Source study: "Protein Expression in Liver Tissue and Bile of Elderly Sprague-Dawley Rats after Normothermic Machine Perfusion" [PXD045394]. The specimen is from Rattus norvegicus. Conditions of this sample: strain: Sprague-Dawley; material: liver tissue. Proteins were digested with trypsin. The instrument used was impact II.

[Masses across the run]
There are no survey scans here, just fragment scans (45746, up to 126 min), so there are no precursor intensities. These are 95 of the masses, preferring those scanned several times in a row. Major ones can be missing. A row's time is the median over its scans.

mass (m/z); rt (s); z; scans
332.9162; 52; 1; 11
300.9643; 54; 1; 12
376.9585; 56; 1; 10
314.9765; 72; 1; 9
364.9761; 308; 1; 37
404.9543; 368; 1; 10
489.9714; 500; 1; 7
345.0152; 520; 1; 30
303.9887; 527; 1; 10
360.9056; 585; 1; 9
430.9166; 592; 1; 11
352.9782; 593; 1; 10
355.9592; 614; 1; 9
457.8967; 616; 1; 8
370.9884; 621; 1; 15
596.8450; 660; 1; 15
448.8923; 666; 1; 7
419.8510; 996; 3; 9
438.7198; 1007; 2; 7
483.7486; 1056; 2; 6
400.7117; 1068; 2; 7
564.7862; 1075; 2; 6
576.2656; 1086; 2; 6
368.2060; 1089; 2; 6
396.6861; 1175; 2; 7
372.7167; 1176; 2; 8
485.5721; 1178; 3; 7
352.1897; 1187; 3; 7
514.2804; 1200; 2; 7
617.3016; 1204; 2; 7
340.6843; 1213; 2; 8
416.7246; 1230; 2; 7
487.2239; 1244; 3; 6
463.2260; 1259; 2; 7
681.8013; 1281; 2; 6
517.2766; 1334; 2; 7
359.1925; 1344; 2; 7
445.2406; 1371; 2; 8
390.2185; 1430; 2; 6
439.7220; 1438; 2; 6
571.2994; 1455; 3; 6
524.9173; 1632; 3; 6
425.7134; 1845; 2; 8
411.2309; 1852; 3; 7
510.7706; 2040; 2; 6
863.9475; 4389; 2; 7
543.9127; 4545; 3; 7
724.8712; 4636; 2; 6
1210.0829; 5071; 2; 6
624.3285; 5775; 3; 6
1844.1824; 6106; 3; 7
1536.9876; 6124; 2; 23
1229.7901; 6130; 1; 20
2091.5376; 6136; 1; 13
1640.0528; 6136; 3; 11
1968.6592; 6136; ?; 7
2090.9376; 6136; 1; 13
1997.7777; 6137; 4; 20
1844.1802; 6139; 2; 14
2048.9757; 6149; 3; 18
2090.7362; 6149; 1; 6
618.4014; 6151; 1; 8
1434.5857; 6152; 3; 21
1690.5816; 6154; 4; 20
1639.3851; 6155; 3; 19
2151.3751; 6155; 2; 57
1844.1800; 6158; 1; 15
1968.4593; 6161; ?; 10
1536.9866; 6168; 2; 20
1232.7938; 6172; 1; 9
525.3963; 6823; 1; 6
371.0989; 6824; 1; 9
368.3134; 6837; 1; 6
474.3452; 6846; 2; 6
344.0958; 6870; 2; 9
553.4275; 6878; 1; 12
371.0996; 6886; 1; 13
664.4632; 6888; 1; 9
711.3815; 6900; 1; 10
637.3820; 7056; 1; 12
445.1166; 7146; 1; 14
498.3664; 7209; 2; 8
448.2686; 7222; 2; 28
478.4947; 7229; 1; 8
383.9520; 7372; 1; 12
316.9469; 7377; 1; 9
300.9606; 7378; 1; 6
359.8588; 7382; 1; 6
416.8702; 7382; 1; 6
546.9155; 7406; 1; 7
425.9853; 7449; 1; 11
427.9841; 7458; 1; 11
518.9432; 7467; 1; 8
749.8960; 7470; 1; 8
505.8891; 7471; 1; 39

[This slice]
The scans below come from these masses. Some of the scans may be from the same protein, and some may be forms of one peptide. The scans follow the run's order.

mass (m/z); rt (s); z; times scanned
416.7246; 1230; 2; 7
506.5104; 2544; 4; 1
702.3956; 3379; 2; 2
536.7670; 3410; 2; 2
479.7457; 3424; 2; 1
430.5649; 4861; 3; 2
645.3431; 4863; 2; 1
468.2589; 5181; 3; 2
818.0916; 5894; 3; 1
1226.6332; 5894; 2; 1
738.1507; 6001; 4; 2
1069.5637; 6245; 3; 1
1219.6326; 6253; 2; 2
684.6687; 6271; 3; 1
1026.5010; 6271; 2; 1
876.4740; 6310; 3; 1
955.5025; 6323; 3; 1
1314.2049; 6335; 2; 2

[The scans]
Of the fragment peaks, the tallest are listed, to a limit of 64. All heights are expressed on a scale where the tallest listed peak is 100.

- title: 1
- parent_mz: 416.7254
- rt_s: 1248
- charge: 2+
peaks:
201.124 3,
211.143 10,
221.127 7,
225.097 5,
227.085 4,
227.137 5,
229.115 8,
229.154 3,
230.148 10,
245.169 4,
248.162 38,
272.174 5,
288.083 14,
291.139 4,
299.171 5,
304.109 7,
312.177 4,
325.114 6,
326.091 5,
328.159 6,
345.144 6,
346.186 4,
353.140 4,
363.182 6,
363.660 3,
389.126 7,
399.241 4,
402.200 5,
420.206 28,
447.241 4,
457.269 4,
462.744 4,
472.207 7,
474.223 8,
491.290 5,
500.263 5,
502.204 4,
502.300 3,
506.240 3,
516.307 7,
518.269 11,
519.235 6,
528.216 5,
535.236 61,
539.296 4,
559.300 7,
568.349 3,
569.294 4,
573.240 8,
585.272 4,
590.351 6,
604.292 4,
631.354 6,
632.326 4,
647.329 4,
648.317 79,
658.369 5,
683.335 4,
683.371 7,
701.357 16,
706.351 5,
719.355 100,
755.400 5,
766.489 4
Possible peptides:
* IALDGDTK (prob. 0.99)
Peak identities: y2 248.16, y3 363.18, y4 420.21, y5 535.24, y6 648.32, y7 719.36, y2-H2O 230.15, y4-H2O 402.20, y7-H2O 701.36, internal-LD-CO 201.12, internal-LD 229.12, internal-DGD 288.08, internal-DGDT 389.13

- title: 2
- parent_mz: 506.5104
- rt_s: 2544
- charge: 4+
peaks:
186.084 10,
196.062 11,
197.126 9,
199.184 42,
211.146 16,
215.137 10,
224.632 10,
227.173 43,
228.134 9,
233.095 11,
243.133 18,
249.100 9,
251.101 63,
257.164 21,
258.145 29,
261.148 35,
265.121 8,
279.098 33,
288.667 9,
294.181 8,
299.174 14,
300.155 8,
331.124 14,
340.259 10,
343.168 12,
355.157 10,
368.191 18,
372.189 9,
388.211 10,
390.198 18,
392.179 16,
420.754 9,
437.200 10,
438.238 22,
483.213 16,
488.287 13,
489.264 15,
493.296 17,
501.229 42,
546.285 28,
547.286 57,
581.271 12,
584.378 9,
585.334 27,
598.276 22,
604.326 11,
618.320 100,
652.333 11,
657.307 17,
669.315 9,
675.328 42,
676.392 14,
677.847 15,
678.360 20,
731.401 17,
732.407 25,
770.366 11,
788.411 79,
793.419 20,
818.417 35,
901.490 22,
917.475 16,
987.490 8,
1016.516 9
Possible peptides:
* LGQSDPAPLQHQVDVYQK (prob. 0.90)
Peak identities: y3 438.24, y5 652.33, y8 1016.52, y11(2+) 677.85, y16(3+) 618.32, b3 299.17, b5 501.23, b6 598.28, b7 669.32, y2-NH3 258.15, b4-H2O 368.19, b5-H2O 483.21, internal-QSD 331.12

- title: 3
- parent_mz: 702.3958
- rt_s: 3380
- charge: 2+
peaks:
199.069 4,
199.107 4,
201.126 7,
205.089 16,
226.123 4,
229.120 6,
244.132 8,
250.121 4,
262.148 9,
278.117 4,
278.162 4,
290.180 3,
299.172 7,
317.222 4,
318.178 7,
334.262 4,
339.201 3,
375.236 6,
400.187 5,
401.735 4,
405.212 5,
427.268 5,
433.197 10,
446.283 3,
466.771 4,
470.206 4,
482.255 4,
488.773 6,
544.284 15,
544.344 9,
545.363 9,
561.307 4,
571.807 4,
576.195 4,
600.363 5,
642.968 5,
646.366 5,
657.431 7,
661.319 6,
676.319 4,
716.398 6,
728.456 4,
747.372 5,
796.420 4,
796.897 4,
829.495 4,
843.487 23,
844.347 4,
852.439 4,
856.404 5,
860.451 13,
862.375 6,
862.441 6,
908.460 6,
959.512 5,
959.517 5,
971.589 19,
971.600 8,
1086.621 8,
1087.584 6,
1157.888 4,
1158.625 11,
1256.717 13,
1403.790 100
Possible peptides:
* FGIDKDAIVQAVK (prob. 0.99)
Peak identities: y3 317.22, y5 544.34, y6 657.43, y7 728.46, y8 843.49, y9 971.59, y10 1086.62, y11(2+) 600.36, y12 1256.72, b3 318.18, b5 561.31, b6 676.32, b7 747.37, b8 860.45, b9 959.52, b10 1087.58, b10(2+) 544.28, b11 1158.63, y4-H2O 427.27, precursor 1403.79, internal-VQA 299.17

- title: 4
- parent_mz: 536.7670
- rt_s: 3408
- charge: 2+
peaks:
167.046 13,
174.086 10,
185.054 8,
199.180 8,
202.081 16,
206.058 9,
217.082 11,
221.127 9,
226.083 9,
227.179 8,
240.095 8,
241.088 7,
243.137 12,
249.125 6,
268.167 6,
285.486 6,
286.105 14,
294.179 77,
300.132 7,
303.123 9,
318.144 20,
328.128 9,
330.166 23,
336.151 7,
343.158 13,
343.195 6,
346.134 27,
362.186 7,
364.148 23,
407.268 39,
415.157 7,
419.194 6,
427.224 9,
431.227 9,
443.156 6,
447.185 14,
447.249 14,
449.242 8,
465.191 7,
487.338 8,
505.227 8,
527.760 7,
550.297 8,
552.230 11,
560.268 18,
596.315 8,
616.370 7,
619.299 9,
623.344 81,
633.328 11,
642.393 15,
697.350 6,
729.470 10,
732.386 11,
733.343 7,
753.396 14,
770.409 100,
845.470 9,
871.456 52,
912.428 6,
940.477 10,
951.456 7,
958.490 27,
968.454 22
Possible peptides:
* NSTFSELFK (prob. 0.99)
Peak identities: y2 294.18, y3 407.27, y5 623.34, y6 770.41, y7 871.46, y8 958.49, b2 202.08, y6-NH3 753.40, y7-H2O(2+) 427.22, y8-H2O 940.48, b2-NH3 185.05, b3-NH3 286.11, a2 174.09, precursor-H2O(2+) 527.76, internal-SE 217.08, internal-TF-CO 221.13, internal-TF 249.13, internal-SEL 330.17, internal-FSE 364.15

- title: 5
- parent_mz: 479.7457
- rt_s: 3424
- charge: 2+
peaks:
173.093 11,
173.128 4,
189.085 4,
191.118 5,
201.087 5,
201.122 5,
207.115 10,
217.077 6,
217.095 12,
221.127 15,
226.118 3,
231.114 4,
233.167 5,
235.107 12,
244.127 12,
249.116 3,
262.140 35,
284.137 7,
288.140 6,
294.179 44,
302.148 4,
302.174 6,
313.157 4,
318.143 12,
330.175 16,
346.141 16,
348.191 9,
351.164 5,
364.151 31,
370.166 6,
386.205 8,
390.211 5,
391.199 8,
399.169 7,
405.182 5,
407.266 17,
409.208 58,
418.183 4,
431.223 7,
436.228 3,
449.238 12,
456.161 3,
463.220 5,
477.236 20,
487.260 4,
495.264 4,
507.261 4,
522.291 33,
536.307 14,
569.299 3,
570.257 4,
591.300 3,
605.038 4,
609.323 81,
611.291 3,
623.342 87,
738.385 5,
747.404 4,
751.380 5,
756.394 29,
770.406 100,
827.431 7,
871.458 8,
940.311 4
Compared with scan 4, this peptide measures about 114.04 Da lighter. Recurring here: that scan's y2, y3, y5, y6 and y7.
Possible peptides:
* STFSELFK (prob. 0.99)
Peak identities: y2 294.18, y3 407.27, y4 536.31, y5 623.34, y6 770.41, y7 871.46, y7(2+) 436.23, b2 189.09, b3-H2O 318.14, b4-H2O 405.18, internal-FSE-H2O 346.14, internal-FSE 364.15, internal-FSEL 477.24

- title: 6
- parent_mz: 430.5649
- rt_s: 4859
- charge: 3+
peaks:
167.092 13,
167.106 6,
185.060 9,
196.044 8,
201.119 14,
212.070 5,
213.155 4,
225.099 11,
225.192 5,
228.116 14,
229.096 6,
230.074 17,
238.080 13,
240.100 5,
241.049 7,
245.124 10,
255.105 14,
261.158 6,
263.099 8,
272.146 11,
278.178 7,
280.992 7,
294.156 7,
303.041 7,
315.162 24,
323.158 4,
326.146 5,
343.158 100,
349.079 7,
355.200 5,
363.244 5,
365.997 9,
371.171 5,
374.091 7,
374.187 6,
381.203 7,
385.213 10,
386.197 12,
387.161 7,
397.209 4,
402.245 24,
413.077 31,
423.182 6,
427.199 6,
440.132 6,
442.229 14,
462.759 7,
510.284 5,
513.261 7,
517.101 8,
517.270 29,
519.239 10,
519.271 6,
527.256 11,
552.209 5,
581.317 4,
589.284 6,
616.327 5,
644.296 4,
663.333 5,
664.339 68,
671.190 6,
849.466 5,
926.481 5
Possible peptides:
* DNLVAIFDINR (prob. 0.99)
Peak identities: y3 402.25, y4 517.27, y5 664.34, b2 230.07, b3 343.16, b4 442.23, b5 513.26, y3-NH3 385.21, b2-H2O 212.07, a3 315.16, internal-IF 261.16, internal-FD 263.10

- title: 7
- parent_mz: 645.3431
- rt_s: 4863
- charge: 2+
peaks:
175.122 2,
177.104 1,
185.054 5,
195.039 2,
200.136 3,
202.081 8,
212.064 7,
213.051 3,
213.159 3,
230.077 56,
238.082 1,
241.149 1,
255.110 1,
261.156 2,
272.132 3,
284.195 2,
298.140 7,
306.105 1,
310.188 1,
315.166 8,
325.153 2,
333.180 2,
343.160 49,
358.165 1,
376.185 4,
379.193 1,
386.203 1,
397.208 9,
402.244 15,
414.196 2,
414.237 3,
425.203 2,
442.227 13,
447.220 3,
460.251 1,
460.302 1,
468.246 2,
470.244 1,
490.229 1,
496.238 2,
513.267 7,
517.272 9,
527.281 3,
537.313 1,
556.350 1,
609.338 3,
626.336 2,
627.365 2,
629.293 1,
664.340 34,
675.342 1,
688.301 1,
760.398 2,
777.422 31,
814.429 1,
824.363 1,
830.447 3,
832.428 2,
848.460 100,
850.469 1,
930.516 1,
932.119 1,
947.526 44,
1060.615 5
The same neutral mass as scan 6, in a different charge state and at about the same time. Recurring here: scan 6's b2, b3, b4, b5, y3, y4 and y5.
Possible peptides:
* DNLVAIFDINR (prob. 0.99)
Peak identities: y1 175.12, y3 402.24, y4 517.27, y5 664.34, y6 777.42, y7 848.46, y8 947.53, y9 1060.62, b2 230.08, b3 343.16, b4 442.23, b5 513.27, y2-NH3 272.13, y6-NH3 760.40, y7-H2O 830.45, b2-H2O 212.06, b2-NH3 213.05, b3-H2O 325.15, b4-NH3 425.20, b5-NH3 496.24, a2 202.08, a3 315.17, a4 414.24, internal-LV 213.16, internal-LVA 284.20, internal-IFD 376.19, internal-AIFD 447.22, internal-FDIN 490.23

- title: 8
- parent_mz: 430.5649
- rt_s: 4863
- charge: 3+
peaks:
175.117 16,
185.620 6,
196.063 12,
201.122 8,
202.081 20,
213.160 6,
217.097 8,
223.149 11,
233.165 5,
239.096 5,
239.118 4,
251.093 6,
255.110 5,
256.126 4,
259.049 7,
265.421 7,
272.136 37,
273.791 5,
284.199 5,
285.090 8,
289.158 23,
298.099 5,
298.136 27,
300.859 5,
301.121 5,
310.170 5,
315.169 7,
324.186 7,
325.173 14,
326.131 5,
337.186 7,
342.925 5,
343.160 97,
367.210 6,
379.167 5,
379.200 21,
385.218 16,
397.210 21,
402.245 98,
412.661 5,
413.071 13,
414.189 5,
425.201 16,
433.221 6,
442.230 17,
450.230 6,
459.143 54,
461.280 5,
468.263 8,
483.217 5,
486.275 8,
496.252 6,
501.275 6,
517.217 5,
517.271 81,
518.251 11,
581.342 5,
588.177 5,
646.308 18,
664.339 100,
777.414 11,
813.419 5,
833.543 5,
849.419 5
The same precursor as scan 6 and at about the same time. The peaks in common include scan 6's b3, b4, y3, y4 and y5.
Possible peptides:
* DNLVAIFDINR (prob. 0.99)
Peak identities: y1 175.12, y2 289.16, y3 402.25, y4 517.27, y5 664.34, y6 777.41, b3 343.16, b4 442.23, y2-NH3 272.14, y3-NH3 385.22, b3-NH3 326.13, b4-NH3 425.20, a2 202.08, a3 315.17, internal-LV 213.16

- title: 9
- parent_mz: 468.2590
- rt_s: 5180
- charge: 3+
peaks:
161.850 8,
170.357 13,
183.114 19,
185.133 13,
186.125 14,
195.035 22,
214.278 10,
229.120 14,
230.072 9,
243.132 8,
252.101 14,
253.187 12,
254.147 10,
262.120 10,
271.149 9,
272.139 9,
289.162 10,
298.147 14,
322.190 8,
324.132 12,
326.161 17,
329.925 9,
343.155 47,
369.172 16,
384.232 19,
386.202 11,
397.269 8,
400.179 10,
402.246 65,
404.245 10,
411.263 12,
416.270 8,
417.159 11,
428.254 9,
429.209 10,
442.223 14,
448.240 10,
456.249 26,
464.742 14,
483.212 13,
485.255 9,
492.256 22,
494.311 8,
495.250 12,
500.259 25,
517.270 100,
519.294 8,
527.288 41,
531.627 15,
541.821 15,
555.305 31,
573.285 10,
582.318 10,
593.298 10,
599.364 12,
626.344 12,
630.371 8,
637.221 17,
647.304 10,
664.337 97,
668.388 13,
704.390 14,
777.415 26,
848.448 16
Compared with scan 6, the neutral mass is about 113.08 Da heavier. The peaks in common include scan 6's y3, y4 and y5. Shifted by that mass: that scan's b2 to 343.16 (b3 here), b3 to 456.25 (b4 here), b4 to 555.31 (b5 here), b5 to 626.34 (b6 here).
Possible peptides:
* LDNLVAIFDINR (prob. 0.99)
Peak identities: y2 289.16, y3 402.25, y4 517.27, y5 664.34, y6 777.42, y7 848.45, b2 229.12, b3 343.16, b4 456.25, b5 555.31, b6 626.34, y2-H2O 271.15, y2-NH3 272.14, y3-H2O 384.23, y5-NH3 647.30, internal-DNLV 442.22

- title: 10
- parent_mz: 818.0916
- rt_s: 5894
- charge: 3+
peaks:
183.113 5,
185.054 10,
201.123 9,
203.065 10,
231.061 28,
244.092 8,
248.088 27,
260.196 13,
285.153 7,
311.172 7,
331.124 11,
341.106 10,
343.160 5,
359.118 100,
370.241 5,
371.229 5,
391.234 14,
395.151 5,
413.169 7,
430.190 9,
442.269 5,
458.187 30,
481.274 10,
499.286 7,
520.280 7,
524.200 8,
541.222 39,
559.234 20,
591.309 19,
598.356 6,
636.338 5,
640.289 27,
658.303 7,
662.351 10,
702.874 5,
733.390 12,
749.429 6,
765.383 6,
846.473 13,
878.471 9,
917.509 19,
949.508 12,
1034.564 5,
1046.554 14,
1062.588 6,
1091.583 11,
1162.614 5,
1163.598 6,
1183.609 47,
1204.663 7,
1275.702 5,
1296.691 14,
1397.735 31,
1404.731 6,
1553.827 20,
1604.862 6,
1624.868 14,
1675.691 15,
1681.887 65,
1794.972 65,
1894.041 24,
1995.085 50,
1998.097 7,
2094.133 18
Possible peptides:
* DDQVTVIGAGVTLHEALAAAEMLK (prob. 0.99)
Peak identities: y2 260.20, y3 391.23, y4 520.28, y5 591.31, y6 662.35, y7 733.39, y8 846.47, y9 917.51, y10 1046.55, y11 1183.61, y12 1296.69, y13 1397.74, y15 1553.83, y16 1624.87, y17 1681.89, y18 1794.97, y19 1894.04, y20 1995.09, b2 231.06, b3 359.12, b4 458.19, b5 559.23, b6 658.30, b3-H2O 341.11, b5-H2O 541.22, b6-H2O 640.29, a2 203.07, a3 331.12, a4 430.19, internal-VT-H2O 183.11, internal-VT 201.12, internal-DQ 244.09, internal-GAGV 285.15, internal-DQV 343.16, internal-TVIG 371.23

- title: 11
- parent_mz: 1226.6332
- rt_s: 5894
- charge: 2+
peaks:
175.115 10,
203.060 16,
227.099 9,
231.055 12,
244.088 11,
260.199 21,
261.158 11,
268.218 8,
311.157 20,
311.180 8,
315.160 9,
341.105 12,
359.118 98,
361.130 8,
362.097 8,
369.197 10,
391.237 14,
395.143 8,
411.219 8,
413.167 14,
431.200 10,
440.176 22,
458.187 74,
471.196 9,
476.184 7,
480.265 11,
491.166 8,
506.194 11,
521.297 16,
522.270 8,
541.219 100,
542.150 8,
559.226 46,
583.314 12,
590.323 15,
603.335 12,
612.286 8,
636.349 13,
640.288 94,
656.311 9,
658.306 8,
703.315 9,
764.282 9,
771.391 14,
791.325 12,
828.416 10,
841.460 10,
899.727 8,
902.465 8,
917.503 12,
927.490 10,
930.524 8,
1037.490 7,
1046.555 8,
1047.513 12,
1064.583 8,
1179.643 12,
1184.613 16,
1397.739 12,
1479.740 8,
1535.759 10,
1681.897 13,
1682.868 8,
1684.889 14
The same neutral mass as scan 10, in a different charge state and at about the same time. Shared peaks include that scan's b5, b6, y2, y3, y9, y10, y13 and y17.
Possible peptides:
* DDQVTVIGAGVTLHEALAAAEMLK (prob. 0.90)
Peak identities: y2 260.20, y3 391.24, y9 917.50, y10 1046.56, y13 1397.74, y17 1681.90, y17(2+) 841.46, b3 359.12, b4 458.19, b5 559.23, b6 658.31, b7 771.39, b8 828.42, b15 1535.76, b3-H2O 341.11, b4-H2O 440.18, b5-H2O 541.22, b6-H2O 640.29

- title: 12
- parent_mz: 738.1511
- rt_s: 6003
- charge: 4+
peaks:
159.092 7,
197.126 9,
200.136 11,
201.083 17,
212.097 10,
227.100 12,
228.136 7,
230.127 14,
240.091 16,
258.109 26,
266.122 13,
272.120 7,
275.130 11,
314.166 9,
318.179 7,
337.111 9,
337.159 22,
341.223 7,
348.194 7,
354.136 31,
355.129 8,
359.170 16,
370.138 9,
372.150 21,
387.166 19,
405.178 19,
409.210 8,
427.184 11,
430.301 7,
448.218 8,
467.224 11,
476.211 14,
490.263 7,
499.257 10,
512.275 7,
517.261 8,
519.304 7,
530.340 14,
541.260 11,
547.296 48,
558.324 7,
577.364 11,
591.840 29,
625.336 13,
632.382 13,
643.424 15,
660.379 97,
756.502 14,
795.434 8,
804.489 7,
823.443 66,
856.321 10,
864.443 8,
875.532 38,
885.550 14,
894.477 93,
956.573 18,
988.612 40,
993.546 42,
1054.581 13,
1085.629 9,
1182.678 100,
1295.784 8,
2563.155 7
Possible peptides:
* GHAAPILYAVWAEAGFLPEAELLNLRK (prob. 0.99)
Peak identities: y4 530.34, y5 643.42, y6 756.50, y7 885.55, y8 956.57, y9 1085.63, y10 1182.68, y10(2+) 591.84, y11 1295.78, b3 266.12, b4 337.16, b6 547.30, b7 660.38, b8 823.44, b9 894.48, b10 993.55, y3-NH3(2+) 200.14, a6 519.30, a7 632.38, internal-PE 227.10, internal-EAG 258.11, internal-AEA 272.12, internal-AEL 314.17, internal-GFL 318.18, internal-WAE 387.17, internal-PILYA 558.32, immonium W 159.09

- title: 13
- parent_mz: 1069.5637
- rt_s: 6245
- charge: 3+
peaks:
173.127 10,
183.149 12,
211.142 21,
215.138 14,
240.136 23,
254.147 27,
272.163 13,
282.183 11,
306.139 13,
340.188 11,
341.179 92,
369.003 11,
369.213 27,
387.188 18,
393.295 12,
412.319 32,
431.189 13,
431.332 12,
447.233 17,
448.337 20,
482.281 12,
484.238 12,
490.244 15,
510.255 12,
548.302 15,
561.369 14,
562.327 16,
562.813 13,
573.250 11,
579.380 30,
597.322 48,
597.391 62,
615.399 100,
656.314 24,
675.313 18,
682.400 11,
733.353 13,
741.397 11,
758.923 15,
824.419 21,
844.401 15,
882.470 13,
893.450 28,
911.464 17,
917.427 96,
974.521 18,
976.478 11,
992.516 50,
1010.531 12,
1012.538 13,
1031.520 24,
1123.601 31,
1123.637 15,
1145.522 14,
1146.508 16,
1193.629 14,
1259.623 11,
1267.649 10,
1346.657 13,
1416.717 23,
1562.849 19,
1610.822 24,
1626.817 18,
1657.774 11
Possible peptides:
* EPFHSILSVLSGLTVPIASIDIPSGWDVEK (prob. 0.90)
Peak identities: y4 490.24, y6 733.35, y8 917.43, y10 1145.52, y15 1626.82, b7 824.42, b8 911.46, b9 1010.53, b10 1123.60, b12 1267.65, b14(2+) 741.40, b27(2+) 1416.72, b8-H2O 893.45, b8-H2O(2+) 447.23, b9-H2O 992.52, b15-H2O 1562.85, internal-PIAS 369.21, internal-PIASID 597.32

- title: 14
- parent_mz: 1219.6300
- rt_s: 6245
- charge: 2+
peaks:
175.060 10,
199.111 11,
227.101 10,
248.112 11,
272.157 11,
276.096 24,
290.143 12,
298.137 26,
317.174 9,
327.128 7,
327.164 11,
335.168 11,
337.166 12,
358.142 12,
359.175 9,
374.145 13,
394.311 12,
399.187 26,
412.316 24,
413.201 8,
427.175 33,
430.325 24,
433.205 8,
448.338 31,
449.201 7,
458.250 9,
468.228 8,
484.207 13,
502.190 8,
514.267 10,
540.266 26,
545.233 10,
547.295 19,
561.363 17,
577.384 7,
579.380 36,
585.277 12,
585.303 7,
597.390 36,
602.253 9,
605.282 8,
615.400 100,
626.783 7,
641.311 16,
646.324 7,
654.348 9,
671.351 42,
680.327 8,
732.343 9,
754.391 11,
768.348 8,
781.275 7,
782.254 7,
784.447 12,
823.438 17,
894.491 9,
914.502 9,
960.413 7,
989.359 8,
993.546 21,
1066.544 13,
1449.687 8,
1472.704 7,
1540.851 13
Against scan 12, the neutral mass is about 511.33 Da lighter. Recurring here: scan 12's b4, b6, b8, b9 and b10. Shifted by that mass: scan 12's y10 to 671.35 (y6 here), y11 to 784.45 (y7 here).
Possible peptides:
* GHAAPILYAVWAEAGFLPEAELL (prob. 0.85)
Peak identities: y6 671.35, y7 784.45, b4 337.17, b6 547.30, b8 823.44, b9 894.49, b10 993.55, b15(2+) 754.39, b3-H2O 248.11

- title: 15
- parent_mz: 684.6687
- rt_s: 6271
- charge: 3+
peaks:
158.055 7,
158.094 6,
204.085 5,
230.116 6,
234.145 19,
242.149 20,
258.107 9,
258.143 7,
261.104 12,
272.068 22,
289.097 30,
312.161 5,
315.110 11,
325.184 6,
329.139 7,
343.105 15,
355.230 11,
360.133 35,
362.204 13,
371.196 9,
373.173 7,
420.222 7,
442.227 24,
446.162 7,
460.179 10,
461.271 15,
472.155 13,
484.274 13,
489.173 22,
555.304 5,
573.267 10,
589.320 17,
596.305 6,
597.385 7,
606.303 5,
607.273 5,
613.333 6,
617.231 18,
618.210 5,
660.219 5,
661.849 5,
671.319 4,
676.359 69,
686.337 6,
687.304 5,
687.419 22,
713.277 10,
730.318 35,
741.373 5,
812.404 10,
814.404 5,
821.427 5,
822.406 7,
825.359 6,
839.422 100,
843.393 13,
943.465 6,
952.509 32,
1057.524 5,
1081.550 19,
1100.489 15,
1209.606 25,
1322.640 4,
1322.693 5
Possible peptides:
* [+43.0058]-NMAEQIIQEIYSQVQSK (prob. 0.85)
Peak identities: y2 234.15, y3 362.20, y4 461.27, y5 589.32, y6 676.36, y7 839.42, y7(2+) 420.22, y8 952.51, y9 1081.55, y10 1209.61, y11 1322.69, y11(2+) 661.85, b1 158.06, b2 289.10, b3 360.13, b4 489.17, b5 617.23, b6 730.32, b7 843.39, b9 1100.49, y7-NH3 822.41, y10-H2O(2+) 596.31, b2-NH3 272.07, b3-NH3 343.11, b4-NH3 472.16, a2 261.10, internal-QI 242.15, internal-EQ 258.11, internal-QII 355.23, internal-AEQI 442.23, internal-EQII 484.27

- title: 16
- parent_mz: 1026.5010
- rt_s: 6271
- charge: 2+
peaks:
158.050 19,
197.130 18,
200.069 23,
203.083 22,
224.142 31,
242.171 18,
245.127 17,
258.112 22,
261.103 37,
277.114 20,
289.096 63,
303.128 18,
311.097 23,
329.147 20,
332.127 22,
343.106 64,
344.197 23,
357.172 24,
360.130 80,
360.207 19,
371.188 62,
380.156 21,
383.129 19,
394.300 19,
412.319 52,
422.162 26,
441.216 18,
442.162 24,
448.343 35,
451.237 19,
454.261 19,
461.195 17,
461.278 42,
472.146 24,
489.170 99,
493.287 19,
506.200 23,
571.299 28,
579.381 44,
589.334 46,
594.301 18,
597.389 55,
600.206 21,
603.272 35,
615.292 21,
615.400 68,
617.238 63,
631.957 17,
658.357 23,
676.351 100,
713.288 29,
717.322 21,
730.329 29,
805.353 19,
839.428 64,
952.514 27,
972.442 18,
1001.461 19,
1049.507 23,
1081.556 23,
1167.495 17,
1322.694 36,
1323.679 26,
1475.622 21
The same neutral mass as scan 15, at another charge and at about the same time. Shared peaks include scan 15's b6, y4, y5, y6, y7, y8, y9 and y11.
Possible peptides:
* [+43.0058]-NMAEQIIQEIYSQVQSK (prob. 0.80)
Peak identities: y4 461.28, y5 589.33, y6 676.35, y7 839.43, y8 952.51, y9 1081.56, y11 1322.69, b2 289.10, b3 360.13, b4 489.17, b5 617.24, b6 730.33, y3-H2O 344.20, y6-H2O 658.36, b3-NH3 343.11, b4-NH3 472.15, b5-NH3 600.21, b6-NH3 713.29, a2 261.10, internal-AEQ 329.15, internal-MAE 332.13

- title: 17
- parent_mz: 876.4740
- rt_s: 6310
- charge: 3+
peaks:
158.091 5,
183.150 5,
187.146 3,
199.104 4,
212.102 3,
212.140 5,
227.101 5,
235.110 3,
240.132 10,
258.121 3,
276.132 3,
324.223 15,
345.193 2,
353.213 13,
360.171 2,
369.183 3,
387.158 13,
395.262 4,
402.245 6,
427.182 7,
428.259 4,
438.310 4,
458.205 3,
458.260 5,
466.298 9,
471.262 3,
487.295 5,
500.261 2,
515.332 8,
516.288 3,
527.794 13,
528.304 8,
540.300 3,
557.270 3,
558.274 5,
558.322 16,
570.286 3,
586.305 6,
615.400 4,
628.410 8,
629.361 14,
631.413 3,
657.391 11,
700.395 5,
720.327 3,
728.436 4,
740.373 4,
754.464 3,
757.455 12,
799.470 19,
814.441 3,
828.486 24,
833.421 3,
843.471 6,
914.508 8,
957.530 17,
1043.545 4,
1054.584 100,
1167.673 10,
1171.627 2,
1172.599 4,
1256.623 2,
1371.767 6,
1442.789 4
Possible peptides:
* AAPILYAVWAEAGFLPEAELLNLR (prob. 0.99)
Peak identities: y3 402.25, y4 515.33, y5 628.41, y6 757.46, y7 828.49, y8 957.53, y9 1054.58, y9(2+) 527.79, y10 1167.67, y12 1371.77, y13 1442.79, b3 240.13, b4 353.21, b5 466.30, b6 629.36, b7 700.40, b8 799.47, y1-NH3 158.09, a3 212.14, internal-PE 227.10, internal-WA 258.12, internal-AGF 276.13, internal-APIL 395.26, internal-PEAE 427.18, internal-PILYA 558.32, internal-PILYAV 657.39

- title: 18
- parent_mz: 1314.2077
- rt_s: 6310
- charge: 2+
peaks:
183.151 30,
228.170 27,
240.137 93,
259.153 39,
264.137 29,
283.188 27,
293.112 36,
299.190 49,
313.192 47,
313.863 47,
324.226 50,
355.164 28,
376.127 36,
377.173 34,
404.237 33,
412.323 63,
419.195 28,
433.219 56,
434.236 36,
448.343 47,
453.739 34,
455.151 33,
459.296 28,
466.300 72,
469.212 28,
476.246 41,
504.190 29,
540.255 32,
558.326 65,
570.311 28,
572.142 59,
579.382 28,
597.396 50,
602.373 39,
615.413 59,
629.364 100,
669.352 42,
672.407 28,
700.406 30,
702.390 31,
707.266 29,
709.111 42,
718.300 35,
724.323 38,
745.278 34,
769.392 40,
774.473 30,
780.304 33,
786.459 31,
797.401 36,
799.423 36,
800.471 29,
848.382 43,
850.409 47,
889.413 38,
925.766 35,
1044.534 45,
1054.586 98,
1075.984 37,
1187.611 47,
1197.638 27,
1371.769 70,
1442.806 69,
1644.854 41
The same neutral mass as scan 17, at another charge and at about the same time. Recurring here: that scan's b3, b5, b6, b7, y9, y12 and y13.
Possible peptides:
* AAPILYAVWAEAGFLPEAELLNLR (prob. 0.75)
Peak identities: y9 1054.59, y12 1371.77, y13 1442.81, b3 240.14, b5 466.30, b6 629.36, b7 700.41, a7 672.41

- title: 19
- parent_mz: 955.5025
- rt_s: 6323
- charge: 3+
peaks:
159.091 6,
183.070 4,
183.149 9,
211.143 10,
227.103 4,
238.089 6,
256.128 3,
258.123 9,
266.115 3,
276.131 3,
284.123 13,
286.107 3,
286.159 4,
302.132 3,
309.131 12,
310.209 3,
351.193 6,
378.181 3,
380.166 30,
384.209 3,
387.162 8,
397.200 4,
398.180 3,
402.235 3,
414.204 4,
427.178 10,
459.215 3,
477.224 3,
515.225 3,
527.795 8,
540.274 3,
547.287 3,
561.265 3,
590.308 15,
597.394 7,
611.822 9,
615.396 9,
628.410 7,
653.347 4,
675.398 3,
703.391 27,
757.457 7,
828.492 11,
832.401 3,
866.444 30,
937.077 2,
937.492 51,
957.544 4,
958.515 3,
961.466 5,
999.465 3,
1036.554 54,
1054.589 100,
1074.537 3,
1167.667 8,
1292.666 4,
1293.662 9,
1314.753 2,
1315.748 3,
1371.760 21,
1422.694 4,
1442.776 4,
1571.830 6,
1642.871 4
Compared with scan 17, this peptide measures about 237.09 Da heavier. Recurring here: scan 17's y6, y7, y8, y9, y9(2+), y10, y12 and y13. Moved by the same mass: that scan's b3 to 477.22 (b5 here), b4 to 590.31 (b6 here), b5 to 703.39 (b7 here), b6 to 866.44 (b8 here), b7 to 937.49 (b9 here).
Possible peptides:
* [+43.0058]-GHAAPILYAVWAEAGFLPEAELLNLR (prob. 0.90)
Peak identities: y5 628.41, y6 757.46, y7 828.49, y8 957.54, y9 1054.59, y9(2+) 527.80, y10 1167.67, y11 1314.75, y12 1371.76, y13 1442.78, y14 1571.83, y15 1642.87, b2 238.09, b3 309.13, b4 380.17, b5 477.22, b6 590.31, b7 703.39, b8 866.44, b9 937.49, b10 1036.55, b11(2+) 611.82, b12 1293.66, b13 1422.69, b5-H2O 459.22, internal-PI-CO 183.15, internal-PI 211.14, internal-PE 227.10, internal-WA 258.12, internal-PEAE 427.18, internal-PEAELL 653.35, immonium W 159.09, y11+i 1315.75

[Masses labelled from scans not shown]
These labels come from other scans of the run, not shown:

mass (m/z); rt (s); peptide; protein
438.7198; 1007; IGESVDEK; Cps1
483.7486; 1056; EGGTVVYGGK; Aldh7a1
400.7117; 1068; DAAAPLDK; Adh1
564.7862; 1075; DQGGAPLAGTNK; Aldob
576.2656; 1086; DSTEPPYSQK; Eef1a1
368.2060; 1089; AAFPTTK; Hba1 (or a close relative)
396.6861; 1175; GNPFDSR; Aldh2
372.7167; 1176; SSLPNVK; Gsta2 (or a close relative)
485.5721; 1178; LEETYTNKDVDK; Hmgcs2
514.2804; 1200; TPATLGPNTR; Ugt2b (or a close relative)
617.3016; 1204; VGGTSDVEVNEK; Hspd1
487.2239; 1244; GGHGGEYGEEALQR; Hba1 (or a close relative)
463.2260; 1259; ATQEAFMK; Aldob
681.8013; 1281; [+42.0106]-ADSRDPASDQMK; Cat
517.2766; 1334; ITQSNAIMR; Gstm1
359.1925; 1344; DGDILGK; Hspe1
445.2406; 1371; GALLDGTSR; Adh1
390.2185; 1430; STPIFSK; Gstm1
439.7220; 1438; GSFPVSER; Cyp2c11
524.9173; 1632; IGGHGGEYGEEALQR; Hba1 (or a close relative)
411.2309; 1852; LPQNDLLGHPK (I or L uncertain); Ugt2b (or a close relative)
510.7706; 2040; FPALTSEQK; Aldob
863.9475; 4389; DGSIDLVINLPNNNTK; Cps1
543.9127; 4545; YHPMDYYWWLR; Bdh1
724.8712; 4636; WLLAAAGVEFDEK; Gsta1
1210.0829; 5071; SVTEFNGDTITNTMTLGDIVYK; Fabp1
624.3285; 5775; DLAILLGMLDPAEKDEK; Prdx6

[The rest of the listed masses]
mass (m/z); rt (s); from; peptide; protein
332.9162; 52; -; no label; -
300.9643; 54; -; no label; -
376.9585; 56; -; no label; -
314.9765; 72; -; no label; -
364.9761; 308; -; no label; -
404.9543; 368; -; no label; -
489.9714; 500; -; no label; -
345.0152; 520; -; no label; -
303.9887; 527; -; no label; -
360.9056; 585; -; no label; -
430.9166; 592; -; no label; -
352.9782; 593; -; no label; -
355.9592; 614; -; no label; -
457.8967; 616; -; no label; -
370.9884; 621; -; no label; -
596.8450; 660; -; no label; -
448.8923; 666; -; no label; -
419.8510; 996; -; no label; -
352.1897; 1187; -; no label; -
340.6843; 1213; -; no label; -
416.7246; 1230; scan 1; IALDGDTK; Tkt
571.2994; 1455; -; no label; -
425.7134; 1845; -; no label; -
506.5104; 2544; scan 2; LGQSDPAPLQHQVDVYQK; Tkt
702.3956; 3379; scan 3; FGIDKDAIVQAVK; Tkt
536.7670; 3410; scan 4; NSTFSELFK; Tkt
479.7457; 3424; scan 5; STFSELFK; Tkt
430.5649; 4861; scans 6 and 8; DNLVAIFDINR; Tkt
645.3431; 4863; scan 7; DNLVAIFDINR; Tkt
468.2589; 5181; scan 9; LDNLVAIFDINR; Tkt
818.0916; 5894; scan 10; DDQVTVIGAGVTLHEALAAAEMLK; Tkt
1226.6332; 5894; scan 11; DDQVTVIGAGVTLHEALAAAEMLK; Tkt
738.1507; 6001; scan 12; GHAAPILYAVWAEAGFLPEAELLNLRK; Tkt
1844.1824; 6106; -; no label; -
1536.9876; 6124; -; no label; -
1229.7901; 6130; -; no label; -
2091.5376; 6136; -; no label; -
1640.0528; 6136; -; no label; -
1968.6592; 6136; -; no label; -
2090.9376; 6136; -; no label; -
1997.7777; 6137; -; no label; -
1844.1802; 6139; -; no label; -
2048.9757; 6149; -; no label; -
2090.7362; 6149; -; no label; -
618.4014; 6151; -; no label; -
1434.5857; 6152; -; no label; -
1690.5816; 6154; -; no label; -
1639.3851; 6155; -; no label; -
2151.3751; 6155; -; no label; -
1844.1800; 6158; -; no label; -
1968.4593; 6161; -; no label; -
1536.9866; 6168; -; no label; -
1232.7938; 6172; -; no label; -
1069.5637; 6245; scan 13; EPFHSILSVLSGLTVPIASIDIPSGWDVEK; Naxe
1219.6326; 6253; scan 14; GHAAPILYAVWAEAGFLPEAELL; Tkt
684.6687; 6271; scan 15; [+43.0058]-NMAEQIIQEIYSQVQSK; Tkt
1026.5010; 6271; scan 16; [+43.0058]-NMAEQIIQEIYSQVQSK (uncertain); Tkt, if the peptide is right
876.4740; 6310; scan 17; AAPILYAVWAEAGFLPEAELLNLR; Tkt
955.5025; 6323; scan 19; [+43.0058]-GHAAPILYAVWAEAGFLPEAELLNLR; Tkt
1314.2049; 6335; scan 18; AAPILYAVWAEAGFLPEAELLNLR (uncertain); Tkt, if the peptide is right
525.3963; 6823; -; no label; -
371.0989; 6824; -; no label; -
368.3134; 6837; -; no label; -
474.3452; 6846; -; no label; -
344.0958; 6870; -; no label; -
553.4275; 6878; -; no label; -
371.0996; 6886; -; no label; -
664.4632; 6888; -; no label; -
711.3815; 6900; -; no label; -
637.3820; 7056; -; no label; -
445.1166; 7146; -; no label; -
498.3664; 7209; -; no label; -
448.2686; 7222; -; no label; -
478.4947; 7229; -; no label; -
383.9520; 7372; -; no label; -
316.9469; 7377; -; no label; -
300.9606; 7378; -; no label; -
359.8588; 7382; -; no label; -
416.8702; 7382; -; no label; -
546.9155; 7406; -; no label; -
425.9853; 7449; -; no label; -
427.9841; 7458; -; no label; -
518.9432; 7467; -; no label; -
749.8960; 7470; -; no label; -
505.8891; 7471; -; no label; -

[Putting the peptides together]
- Scans 1, 2, 3, 4, 5, 6, 7, 8, 9, 10, 11, 12, 14, 15, 17 and 19: 13 peptides of Transketolase (Tkt, P50137). These scans cover residues 76-102, 175-204, 265-281, 336-352, 500-523 and 605-617 of its 623 residues. Scans 16 and 18 may belong here too.